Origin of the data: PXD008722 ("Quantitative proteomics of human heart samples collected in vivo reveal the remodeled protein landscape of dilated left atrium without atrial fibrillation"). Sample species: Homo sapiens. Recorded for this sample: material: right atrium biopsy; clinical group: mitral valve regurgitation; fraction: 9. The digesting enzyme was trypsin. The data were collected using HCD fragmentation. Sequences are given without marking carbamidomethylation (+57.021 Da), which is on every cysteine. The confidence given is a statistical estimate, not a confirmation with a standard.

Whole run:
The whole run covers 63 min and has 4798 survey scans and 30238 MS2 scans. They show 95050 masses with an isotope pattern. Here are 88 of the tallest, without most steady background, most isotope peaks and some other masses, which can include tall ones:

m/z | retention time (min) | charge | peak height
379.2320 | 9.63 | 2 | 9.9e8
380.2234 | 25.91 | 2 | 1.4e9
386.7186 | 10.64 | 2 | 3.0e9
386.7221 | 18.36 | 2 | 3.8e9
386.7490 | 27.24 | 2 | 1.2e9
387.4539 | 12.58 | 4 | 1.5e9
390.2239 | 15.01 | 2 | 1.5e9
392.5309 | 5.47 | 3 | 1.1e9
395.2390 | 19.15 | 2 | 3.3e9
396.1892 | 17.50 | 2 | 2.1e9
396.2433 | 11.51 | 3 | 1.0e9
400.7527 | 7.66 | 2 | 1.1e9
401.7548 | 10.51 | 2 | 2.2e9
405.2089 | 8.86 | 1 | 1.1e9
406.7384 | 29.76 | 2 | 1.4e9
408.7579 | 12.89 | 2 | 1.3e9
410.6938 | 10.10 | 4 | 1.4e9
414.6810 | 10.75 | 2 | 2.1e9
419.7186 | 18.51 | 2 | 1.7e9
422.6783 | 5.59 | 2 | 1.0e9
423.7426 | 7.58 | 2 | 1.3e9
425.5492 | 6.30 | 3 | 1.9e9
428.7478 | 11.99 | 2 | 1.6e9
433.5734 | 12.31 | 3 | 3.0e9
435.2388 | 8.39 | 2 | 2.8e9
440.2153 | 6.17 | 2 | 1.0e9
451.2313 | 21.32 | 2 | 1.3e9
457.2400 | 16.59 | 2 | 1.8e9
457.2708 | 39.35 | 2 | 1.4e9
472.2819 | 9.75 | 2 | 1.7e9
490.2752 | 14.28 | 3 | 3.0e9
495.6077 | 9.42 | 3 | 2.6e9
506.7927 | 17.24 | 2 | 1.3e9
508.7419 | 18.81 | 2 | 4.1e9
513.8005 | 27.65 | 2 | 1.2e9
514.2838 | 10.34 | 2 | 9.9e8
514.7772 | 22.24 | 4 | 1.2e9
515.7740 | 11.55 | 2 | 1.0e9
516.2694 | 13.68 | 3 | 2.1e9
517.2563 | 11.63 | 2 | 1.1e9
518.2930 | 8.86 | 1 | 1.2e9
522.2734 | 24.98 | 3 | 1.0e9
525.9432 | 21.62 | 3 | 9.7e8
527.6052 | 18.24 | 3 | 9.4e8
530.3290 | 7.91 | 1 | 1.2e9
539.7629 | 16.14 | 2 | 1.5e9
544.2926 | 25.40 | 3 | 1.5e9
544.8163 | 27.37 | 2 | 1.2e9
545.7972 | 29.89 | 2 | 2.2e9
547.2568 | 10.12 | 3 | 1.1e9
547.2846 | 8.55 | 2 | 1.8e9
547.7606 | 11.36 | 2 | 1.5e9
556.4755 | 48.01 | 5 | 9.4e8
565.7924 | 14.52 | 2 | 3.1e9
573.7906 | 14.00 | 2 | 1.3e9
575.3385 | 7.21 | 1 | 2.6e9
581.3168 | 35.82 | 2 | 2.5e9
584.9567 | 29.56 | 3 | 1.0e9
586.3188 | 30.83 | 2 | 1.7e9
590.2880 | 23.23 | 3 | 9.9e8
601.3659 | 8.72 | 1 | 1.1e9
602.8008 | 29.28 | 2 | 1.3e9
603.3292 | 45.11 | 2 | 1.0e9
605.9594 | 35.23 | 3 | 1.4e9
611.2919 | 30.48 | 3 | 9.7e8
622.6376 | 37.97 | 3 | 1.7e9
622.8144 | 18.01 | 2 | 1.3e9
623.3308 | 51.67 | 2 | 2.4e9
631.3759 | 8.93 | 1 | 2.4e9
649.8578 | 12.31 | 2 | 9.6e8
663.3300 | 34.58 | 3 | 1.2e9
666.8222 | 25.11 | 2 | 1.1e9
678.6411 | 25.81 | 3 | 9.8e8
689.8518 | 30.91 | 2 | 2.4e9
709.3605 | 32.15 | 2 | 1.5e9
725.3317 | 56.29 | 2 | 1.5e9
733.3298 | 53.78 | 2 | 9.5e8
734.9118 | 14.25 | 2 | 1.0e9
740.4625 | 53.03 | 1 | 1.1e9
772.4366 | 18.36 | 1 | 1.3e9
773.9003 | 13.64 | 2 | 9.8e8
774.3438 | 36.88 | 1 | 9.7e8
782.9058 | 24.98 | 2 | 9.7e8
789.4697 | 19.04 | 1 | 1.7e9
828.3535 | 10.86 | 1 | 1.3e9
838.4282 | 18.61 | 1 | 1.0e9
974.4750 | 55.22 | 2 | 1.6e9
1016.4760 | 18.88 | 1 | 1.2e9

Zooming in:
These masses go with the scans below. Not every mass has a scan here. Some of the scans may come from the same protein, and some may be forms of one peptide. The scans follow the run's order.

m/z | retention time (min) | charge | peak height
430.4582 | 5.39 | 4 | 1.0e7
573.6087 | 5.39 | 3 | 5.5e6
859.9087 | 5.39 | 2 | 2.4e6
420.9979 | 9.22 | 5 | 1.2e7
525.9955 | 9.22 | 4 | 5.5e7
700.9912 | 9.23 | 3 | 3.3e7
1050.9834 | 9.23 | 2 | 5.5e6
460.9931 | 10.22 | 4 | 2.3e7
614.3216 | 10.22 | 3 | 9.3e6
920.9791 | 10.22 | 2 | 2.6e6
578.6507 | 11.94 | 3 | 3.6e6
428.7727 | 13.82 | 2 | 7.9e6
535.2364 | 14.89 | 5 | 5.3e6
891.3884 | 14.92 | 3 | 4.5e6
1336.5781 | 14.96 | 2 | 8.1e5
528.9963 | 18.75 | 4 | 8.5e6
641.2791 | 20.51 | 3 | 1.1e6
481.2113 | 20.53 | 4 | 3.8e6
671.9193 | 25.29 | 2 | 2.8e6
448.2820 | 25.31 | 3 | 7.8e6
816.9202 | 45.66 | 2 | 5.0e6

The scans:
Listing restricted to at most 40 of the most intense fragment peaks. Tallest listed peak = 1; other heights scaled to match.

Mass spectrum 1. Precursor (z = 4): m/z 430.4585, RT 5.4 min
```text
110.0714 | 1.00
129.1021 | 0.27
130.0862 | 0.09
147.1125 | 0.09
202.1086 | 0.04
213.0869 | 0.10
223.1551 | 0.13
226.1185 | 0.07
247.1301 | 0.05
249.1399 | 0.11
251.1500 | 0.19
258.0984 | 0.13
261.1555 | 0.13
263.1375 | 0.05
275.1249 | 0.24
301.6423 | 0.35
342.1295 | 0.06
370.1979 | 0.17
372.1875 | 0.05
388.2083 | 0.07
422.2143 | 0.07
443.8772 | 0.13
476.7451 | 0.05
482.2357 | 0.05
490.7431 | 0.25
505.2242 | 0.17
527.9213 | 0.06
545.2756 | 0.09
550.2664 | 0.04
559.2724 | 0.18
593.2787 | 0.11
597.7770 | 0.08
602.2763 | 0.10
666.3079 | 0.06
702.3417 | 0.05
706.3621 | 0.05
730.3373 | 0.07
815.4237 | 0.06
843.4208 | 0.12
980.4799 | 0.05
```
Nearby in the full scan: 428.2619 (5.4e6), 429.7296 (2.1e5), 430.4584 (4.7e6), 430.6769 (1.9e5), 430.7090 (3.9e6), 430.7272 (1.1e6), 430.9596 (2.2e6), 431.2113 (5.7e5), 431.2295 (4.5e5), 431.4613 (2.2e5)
Proposed sequence: HHLHSPRDHPDENK
Assignment confidence: very high
Source protein: Sarcoplasmic reticulum histidine-rich calcium-binding protein (HRC, P23327)
Marked peaks: immonium H (110.0714), y5^2 (301.6423), y1-H2O (129.1021), b8^2 (490.7431), b2 (275.1249), internal HL (251.1500), b9^2 (559.2724), y4 (505.2242), b3-H2O (370.1979), internal HL-CO (223.1551), b11^3 (443.8772), y2 (261.1555), y5 (602.2763), internal PD (213.0869), y1 (147.1125), y1-NH3 (130.0862), y10^2 (597.7770), b3 (388.2083), y13^3 (527.9213), internal PDE (342.1295), y11^2 (666.3079), b4^2 (263.1375), a2 (247.1301), y3-H2O (372.1875), y12^3 (482.2357), b8 (980.4799), b9-H2O^2 (550.2664)

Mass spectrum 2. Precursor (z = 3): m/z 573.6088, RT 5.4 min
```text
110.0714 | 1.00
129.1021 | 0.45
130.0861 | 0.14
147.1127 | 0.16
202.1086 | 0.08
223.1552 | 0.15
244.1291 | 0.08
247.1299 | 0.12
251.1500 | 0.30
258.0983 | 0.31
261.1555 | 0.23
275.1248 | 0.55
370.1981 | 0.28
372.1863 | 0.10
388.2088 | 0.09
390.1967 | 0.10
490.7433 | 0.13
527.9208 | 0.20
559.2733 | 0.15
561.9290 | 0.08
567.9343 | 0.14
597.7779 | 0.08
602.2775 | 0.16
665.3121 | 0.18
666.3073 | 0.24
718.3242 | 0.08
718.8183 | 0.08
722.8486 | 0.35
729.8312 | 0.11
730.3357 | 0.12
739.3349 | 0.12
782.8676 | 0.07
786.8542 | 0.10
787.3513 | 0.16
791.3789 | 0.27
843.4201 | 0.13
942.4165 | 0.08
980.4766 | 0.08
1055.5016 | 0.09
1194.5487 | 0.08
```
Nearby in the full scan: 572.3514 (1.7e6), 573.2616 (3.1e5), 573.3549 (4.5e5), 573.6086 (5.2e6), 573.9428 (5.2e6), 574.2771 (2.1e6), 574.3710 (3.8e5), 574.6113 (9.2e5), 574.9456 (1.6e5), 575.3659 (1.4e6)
Same neutral mass as scan 1, in a different charge state and at about the same time. Recurring here: scan 1's b8^2, b9^2, y1, y2, y5, y10^2, y11^2 and y13^3.
Proposed sequence: HHLHSPRDHPDENK
Assignment confidence: very high
Source protein: Sarcoplasmic reticulum histidine-rich calcium-binding protein (HRC, P23327)
Marked peaks: immonium H (110.0714), b2 (275.1248), y1-H2O (129.1021), y12^2 (722.8486), internal HL (251.1500), b3-H2O (370.1981), y13^2 (791.3789), y11^2 (666.3073), y2 (261.1555), y13^3 (527.9208), b11^2 (665.3121), y1 (147.1127), b13^2 M+1 (787.3513), y5 (602.2775), b9^2 (559.2733), internal HL-CO (223.1552), prec-NH3^3 (567.9343), y1-NH3 (130.0861), b8^2 (490.7433), b12^2 M+1 (730.3357), y6 (739.3349), a2 (247.1299), b12^2 (729.8312), y3-H2O (372.1863), y3 (390.1967), b13^2 (786.8542), b3 (388.2088), y2-NH3 (244.1291), y10 (1194.5487), y10^2 (597.7779), b8 (980.4766), internal PRDHPD (718.3242), y13-NH3^2 (782.8676)

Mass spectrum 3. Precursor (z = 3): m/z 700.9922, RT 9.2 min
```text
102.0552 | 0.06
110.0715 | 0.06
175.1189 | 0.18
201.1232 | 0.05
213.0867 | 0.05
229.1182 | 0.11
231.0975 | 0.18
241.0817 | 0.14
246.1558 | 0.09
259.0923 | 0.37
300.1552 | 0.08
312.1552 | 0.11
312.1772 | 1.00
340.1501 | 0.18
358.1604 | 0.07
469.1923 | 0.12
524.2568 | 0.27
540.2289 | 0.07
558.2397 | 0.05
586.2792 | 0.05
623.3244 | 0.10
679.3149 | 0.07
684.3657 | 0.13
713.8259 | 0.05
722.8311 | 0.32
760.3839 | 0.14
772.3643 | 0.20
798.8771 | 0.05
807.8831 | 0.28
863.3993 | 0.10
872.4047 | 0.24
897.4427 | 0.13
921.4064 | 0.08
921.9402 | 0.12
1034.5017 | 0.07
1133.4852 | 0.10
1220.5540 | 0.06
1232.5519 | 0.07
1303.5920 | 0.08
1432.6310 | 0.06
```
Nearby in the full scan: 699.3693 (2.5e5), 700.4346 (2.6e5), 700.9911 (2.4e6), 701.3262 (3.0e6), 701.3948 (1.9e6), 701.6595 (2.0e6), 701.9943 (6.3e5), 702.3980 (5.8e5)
Proposed sequence: EEVEAVSGEHHHHVPDHR
Assignment confidence: very high
Source protein: Sarcoplasmic reticulum histidine-rich calcium-binding protein (HRC, P23327)
Marked peaks: y2 (312.1772), b2 (259.0923), y12^2 (722.8311), y14^2 (807.8831), y4 (524.2568), y15^2 (872.4047), y13^2 (772.3643), y1 (175.1189), a2 (231.0975), b3-H2O (340.1501), y6 (760.3839), b2-H2O (241.0817), y7 (897.4427), y16^2 (921.9402), b4-H2O (469.1923), internal EV (229.1182), internal VPD (312.1552), y5 (623.3244), y15-H2O^2 (863.3993), internal VEA (300.1552), y11^2 (679.3149), b5-H2O (540.2289), b3 (358.1604), y8 (1034.5017), immonium H (110.0715), a1 (102.0552), y9^2 (586.2792), internal PD (213.0867), internal EV-CO (201.1232), y12-H2O^2 (713.8259), b5 (558.2397), y14-H2O^2 (798.8771)

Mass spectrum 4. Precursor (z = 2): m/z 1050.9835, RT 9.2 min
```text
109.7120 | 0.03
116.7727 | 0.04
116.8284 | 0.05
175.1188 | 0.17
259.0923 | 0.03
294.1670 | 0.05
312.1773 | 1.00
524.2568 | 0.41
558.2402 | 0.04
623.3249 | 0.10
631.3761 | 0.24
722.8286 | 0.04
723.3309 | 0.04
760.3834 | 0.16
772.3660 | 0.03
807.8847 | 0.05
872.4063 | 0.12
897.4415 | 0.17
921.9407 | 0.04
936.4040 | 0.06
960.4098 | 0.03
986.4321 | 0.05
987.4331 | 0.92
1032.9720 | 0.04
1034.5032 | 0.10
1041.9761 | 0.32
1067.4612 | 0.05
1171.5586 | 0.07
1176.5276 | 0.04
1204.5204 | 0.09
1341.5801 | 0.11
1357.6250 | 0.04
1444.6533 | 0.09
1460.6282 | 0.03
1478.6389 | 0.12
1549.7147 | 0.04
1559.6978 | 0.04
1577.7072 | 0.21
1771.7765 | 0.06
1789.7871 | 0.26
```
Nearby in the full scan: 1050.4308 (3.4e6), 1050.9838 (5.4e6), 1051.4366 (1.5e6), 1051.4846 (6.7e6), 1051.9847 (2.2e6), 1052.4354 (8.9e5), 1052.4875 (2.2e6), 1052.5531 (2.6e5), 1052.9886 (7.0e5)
The same neutral mass as scan 3, at another charge and at about the same time. Recurring here: that scan's y6, y7, y8, y12^2, y13^2, y14^2, y15^2 and y16^2.
Proposed sequence: EEVEAVSGEHHHHVPDHR
Assignment confidence: very high
Source protein: Sarcoplasmic reticulum histidine-rich calcium-binding protein (HRC, P23327)
Marked peaks: y2 (312.1773), y4 (524.2568), prec-H2O^2 (1041.9761), b16 (1789.7871), b14 (1577.7072), y1 (175.1188), y7 (897.4415), y6 (760.3834), y15^2 (872.4063), b13 (1478.6389), b12 (1341.5801), y5 (623.3249), y8 (1034.5032), b11 (1204.5204), y12 (1444.6533), y9 (1171.5586), b16-H2O (1771.7765), b10 (1067.4612), y2-H2O (294.1670), y14^2 (807.8847), b14-H2O (1559.6978), y12^2 M+1 (723.3309), y12^2 (722.8286), b5 (558.2402), y16^2 (921.9407), y11 (1357.6250), a11 (1176.5276), a14 (1549.7147), b2 (259.0923), b13-H2O (1460.6282), y13^2 (772.3660)

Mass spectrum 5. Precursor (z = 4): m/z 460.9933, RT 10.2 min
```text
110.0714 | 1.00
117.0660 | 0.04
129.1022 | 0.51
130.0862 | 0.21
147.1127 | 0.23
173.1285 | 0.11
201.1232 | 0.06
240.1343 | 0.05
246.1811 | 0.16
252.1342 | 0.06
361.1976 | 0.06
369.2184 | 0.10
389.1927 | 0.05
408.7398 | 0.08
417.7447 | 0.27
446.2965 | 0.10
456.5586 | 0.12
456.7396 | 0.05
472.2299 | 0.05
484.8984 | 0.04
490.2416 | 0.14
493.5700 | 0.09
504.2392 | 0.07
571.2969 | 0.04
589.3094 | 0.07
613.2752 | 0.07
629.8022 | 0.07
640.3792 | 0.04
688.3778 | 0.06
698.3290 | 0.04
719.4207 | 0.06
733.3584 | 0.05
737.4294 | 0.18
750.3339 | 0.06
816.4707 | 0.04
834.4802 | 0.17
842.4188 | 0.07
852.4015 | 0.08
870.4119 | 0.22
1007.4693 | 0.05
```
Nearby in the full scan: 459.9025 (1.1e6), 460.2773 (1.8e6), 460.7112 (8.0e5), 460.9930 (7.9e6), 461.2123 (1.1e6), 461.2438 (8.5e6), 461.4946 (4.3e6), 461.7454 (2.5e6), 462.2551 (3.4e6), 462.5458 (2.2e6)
Proposed sequence: GSIKEMSHHPPGHTVVK
Assignment confidence: very high
Source protein: Sarcoplasmic reticulum histidine-rich calcium-binding protein (HRC, P23327)
Marked peaks: immonium H (110.0714), y1-H2O (129.1022), y8^2 (417.7447), y1 (147.1127), b8 (870.4119), y1-NH3 (130.0862), y7 (737.4294), y8 (834.4802), y2 (246.1811), internal PPGHT (490.2416), y3^2 (173.1285), y4 (446.2965), y7^2 (369.2184), b8-H2O (852.4015), y8-H2O^2 (408.7398), b12^2 (629.8022), a8 (842.4188), b9^2 (504.2392), y11-H2O^2 (589.3094), internal SI (201.1232), internal PPG (252.1342), y7-H2O (719.4207), prec-NH3^4 (456.7396), b9 (1007.4693), internal HPPG (389.1927), b3-H2O (240.1343), b7 (733.3584), y6 (640.3792), y8-H2O (816.4707), b13^2 (698.3290), a2 (117.0660)

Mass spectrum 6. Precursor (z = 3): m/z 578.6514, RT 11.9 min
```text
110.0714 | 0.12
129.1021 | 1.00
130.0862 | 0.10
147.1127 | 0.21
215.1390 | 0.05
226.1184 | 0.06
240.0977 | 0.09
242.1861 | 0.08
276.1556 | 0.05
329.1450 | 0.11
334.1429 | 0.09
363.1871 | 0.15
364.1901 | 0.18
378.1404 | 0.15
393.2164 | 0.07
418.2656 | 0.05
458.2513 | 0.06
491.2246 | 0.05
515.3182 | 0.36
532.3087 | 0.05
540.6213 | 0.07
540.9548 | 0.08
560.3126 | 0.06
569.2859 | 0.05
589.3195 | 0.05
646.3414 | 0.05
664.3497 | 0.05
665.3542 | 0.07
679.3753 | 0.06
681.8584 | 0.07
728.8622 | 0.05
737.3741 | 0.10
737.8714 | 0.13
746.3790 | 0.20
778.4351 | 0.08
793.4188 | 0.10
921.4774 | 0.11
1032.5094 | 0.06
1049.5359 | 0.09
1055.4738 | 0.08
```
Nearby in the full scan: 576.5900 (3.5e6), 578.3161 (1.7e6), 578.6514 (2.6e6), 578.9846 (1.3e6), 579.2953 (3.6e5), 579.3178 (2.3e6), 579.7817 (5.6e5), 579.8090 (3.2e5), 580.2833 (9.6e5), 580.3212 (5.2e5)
Proposed sequence: LKEANKQQNFNTGIK with an M+1 precursor
Assignment confidence: very high
Source protein: Spectrin alpha chain, non-erythrocytic 1 (SPTAN1, Q13813)
Marked peaks: y1-H2O (129.1021), y1 (147.1127), y13^2 (746.3790), y13-NH3^2 (737.8714), y8 (921.4774), b13^2 (737.3741), y1-NH3 (130.0862), y7 (793.4188), y9 (1049.5359), y14^3 M+1 (540.9548), b2 (242.1861), y14^3 (540.6213), y12^2 (681.8584), y6 (679.3753), y9-NH3 (1032.5094), y5 (532.3087), y10^2 (589.3195), b13-NH3^2 (728.8622), y11^2 (646.3414), y4 (418.2656)

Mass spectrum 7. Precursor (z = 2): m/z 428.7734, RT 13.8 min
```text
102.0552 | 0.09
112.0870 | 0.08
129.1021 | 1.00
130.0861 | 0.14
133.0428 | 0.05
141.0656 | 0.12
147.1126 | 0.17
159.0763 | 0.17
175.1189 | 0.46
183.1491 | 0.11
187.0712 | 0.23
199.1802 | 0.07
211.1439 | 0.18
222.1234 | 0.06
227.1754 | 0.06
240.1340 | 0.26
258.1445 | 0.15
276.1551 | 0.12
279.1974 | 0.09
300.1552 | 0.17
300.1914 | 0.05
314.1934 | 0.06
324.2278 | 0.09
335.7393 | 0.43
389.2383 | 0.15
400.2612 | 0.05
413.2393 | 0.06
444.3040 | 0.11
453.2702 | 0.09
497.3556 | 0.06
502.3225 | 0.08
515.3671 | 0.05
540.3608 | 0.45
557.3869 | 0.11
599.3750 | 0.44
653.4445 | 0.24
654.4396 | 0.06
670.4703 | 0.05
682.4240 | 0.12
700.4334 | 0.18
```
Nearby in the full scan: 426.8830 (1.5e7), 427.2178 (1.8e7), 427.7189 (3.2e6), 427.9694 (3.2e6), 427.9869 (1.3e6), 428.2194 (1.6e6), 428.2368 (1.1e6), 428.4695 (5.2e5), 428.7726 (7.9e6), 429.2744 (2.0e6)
Proposed sequence: GEILLRR
Assignment confidence: very high
Source protein: Prostaglandin F2 receptor negative regulator (PTGFRN, Q9P2B2)
Marked peaks: y1 (175.1189), y4-NH3 (540.3608), y5^2 (335.7393), y5-NH3 (653.4445), b2 (187.0712), b3 (300.1552), a2 (159.0763), b6 (682.4240), y4 (557.3869), y3 (444.3040), immonium E (102.0552), y4^2 (279.1974), immonium R-NH3 (112.0870), internal IL-CO (199.1802), internal IL (227.1754), b4 (413.2393), y2-NH3 (314.1934), y5 (670.4703), y6^2 (400.2612)

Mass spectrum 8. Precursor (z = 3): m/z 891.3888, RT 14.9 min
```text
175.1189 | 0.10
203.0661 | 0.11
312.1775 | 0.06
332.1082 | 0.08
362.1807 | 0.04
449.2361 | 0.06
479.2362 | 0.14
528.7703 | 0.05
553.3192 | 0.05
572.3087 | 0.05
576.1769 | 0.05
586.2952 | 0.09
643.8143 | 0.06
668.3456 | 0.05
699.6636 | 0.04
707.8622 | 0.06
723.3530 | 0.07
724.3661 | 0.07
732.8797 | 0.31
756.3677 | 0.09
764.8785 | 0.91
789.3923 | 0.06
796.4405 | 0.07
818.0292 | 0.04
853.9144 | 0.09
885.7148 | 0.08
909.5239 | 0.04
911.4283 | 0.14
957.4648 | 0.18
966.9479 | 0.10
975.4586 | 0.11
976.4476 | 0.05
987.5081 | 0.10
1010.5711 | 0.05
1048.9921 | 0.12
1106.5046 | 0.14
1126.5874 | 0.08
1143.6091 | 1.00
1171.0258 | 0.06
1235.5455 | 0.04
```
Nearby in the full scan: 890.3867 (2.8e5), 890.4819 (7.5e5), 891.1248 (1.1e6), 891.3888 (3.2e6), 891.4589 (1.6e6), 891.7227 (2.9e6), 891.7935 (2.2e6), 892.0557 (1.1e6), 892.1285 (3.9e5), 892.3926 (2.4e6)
Proposed sequence: SDEEDFQDEYKTEVPHHHHHR
Assignment confidence: very high
Source protein: Sarcoplasmic reticulum histidine-rich calcium-binding protein (HRC, P23327)
Marked peaks: y7 (957.4648), y17^2 (1106.5046), y14^2 (911.4283), y7^2 (479.2362), y16^2 (1048.9921), y15^2 (975.4586), b2 (203.0661), y1 (175.1189), y15-NH3^2 (966.9479), y4 (586.2952), y13^2 (853.9144), b3 (332.1082), prec-NH3^3 (885.7148), y5 (723.3530), y18^2 (1171.0258), y12^2 (789.3923), y3 (449.2361), y11^2 (707.8622), y10^2 (643.8143), y2 (312.1775), y8^2 (528.7703), b5 (576.1769), y5^2 (362.1807), y19^2 (1235.5455)

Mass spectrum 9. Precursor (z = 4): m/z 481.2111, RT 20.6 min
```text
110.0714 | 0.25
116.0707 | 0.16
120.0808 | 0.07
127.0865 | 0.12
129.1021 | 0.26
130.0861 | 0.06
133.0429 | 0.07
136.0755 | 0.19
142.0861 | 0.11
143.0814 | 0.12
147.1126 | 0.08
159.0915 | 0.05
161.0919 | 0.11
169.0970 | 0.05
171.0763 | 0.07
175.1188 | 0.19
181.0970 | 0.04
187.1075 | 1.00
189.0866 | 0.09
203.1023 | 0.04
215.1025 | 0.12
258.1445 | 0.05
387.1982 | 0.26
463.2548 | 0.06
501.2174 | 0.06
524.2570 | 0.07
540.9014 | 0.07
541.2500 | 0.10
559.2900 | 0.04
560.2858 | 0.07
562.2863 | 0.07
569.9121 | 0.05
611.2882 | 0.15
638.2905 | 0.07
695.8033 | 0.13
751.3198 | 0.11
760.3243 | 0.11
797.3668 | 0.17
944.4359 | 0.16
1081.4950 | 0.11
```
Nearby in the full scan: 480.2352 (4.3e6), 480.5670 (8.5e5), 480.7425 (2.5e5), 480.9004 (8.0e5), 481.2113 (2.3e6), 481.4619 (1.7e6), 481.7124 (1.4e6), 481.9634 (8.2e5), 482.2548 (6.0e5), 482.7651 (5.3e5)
Proposed sequence: DVSTEN[+0.9840]GHHFWSHPDR
Assignment confidence: very high
Source protein: Sarcoplasmic reticulum histidine-rich calcium-binding protein (HRC, P23327)
Marked peaks: a2 (187.1075), y3 (387.1982), immonium H (110.0714), y1 (175.1188), y6 (797.3668), y7 (944.4359), y5 (611.2882), y11^2 (695.8033), b2 (215.1025), y12^2 (760.3243), internal ST-CO (161.0919), y8 (1081.4950), y12-H2O^2 (751.3198), y8^2 (541.2500), internal ST (189.0866), immonium F (120.0808), y13^3 (540.9014), internal ST-H2O (171.0763), y10^2 (638.2905), y4 (524.2570), y14^3 (569.9121), immonium W (159.0915)

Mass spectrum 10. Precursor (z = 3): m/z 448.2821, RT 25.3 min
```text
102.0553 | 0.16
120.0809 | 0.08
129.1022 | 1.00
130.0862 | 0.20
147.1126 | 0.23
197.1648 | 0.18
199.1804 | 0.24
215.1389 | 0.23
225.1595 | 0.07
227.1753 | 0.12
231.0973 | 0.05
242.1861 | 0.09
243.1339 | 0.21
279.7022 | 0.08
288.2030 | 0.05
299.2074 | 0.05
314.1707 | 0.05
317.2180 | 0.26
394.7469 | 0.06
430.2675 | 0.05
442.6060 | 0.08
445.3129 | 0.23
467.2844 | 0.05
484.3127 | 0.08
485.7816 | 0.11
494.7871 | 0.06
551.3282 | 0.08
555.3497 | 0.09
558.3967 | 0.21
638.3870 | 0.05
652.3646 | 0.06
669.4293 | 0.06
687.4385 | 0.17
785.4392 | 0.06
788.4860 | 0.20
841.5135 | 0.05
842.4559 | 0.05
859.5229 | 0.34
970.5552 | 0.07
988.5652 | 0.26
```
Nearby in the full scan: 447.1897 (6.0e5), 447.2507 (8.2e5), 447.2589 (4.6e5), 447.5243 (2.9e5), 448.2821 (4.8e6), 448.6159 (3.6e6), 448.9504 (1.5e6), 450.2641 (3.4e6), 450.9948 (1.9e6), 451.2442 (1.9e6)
Proposed sequence: KLLEATELKGIK
Assignment confidence: very high
Source protein: Spectrin alpha chain, non-erythrocytic 1 (SPTAN1, Q13813)
Marked peaks: y1-H2O (129.1022), y8 (859.5229), y9 (988.5652), y3 (317.2180), internal LL-CO (199.1804), internal LE-CO (215.1389), y1 (147.1126), y4 (445.3129), y5 (558.3967), internal LE (243.1339), y1-NH3 (130.0862), y7 (788.4860), y6 (687.4385), immonium E (102.0553), internal LL (227.1753), y9-H2O^2 (485.7816), b5 (555.3497), b2 (242.1861), y10^2 (551.3282), b4 (484.3127), prec-NH3^3 (442.6060), y5^2 (279.7022), y9-H2O (970.5552), b2-NH3 (225.1595), y7^2 (394.7469), y6-H2O (669.4293), b7 (785.4392), y9^2 (494.7871), y8^2 (430.2675), b6-H2O (638.3870), internal LEA (314.1707), y3-H2O (299.2074), y8-H2O (841.5135), b4-NH3 (467.2844), internal TE (231.0973)

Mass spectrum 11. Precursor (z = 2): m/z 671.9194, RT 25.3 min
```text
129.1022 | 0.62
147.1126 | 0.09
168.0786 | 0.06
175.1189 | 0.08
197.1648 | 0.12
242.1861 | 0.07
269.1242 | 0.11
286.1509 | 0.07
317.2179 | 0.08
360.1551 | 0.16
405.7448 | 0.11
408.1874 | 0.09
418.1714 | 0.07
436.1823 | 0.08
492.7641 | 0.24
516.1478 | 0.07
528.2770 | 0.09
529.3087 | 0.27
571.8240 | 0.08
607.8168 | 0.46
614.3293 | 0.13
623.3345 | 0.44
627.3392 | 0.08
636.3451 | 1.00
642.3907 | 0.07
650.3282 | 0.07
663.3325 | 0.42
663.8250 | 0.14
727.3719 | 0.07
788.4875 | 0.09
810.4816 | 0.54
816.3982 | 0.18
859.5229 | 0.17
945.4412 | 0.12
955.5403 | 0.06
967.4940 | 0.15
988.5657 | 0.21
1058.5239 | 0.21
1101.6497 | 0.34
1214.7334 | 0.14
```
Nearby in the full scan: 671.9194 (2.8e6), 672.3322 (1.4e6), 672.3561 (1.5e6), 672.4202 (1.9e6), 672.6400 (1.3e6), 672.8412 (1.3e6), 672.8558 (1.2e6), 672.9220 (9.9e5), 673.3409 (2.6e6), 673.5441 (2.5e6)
Same neutral mass as scan 10, in a different charge state and at about the same time. Shared peaks include scan 10's b2, y1, y3, y7, y8 and y9.
Proposed sequence: KLLEATELKGIK
Assignment confidence: very high
Source protein: Spectrin alpha chain, non-erythrocytic 1 (SPTAN1, Q13813)
Marked peaks: y1-H2O (129.1022), y10 (1101.6497), y9 (988.5657), y8 (859.5229), y11 (1214.7334), y7 (788.4875), y1 (147.1126), y3 (317.2179), b2 (242.1861)

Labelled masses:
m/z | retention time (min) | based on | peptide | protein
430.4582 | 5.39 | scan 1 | HHLHSPRDHPDENK | HRC
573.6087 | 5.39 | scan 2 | HHLHSPRDHPDENK | HRC
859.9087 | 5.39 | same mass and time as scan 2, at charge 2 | HHLHSPRDHPDENK | HRC
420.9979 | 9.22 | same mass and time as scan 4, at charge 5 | EEVEAVSGEHHHHVPDHR | HRC
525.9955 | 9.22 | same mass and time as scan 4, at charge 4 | EEVEAVSGEHHHHVPDHR | HRC
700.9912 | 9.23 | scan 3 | EEVEAVSGEHHHHVPDHR | HRC
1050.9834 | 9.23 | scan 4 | EEVEAVSGEHHHHVPDHR | HRC
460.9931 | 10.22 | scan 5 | GSIKEMSHHPPGHTVVK | HRC
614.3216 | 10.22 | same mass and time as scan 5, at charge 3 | GSIKEMSHHPPGHTVVK | HRC
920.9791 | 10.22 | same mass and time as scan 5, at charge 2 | GSIKEMSHHPPGHTVVK | HRC
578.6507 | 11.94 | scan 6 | LKEANKQQNFNTGIK with an M+1 precursor | SPTAN1
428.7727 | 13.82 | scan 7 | GEILLRR | PTGFRN
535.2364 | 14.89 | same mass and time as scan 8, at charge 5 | SDEEDFQDEYKTEVPHHHHHR | HRC
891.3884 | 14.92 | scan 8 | SDEEDFQDEYKTEVPHHHHHR | HRC
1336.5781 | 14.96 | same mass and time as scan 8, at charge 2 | SDEEDFQDEYKTEVPHHHHHR | HRC
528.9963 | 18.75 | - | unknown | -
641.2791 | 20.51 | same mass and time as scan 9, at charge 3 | DVSTEN[+0.9840]GHHFWSHPDR | HRC
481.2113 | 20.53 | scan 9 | DVSTEN[+0.9840]GHHFWSHPDR | HRC
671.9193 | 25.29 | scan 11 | KLLEATELKGIK | SPTAN1
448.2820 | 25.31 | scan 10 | KLLEATELKGIK | SPTAN1
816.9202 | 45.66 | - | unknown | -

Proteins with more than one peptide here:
- Scans 1, 2, 3, 4, 5, 8 and 9: 5 peptides of Sarcoplasmic reticulum histidine-rich calcium-binding protein (HRC, P23327). These scans cover residues 59-88, 327-344, 401-421 and 456-472 of its 699 residues.
- Scans 6, 10 and 11: 2 peptides of Spectrin alpha chain, non-erythrocytic 1 (SPTAN1, Q13813). These scans cover residues 662-673 and 1654-1668 of its 2472 residues.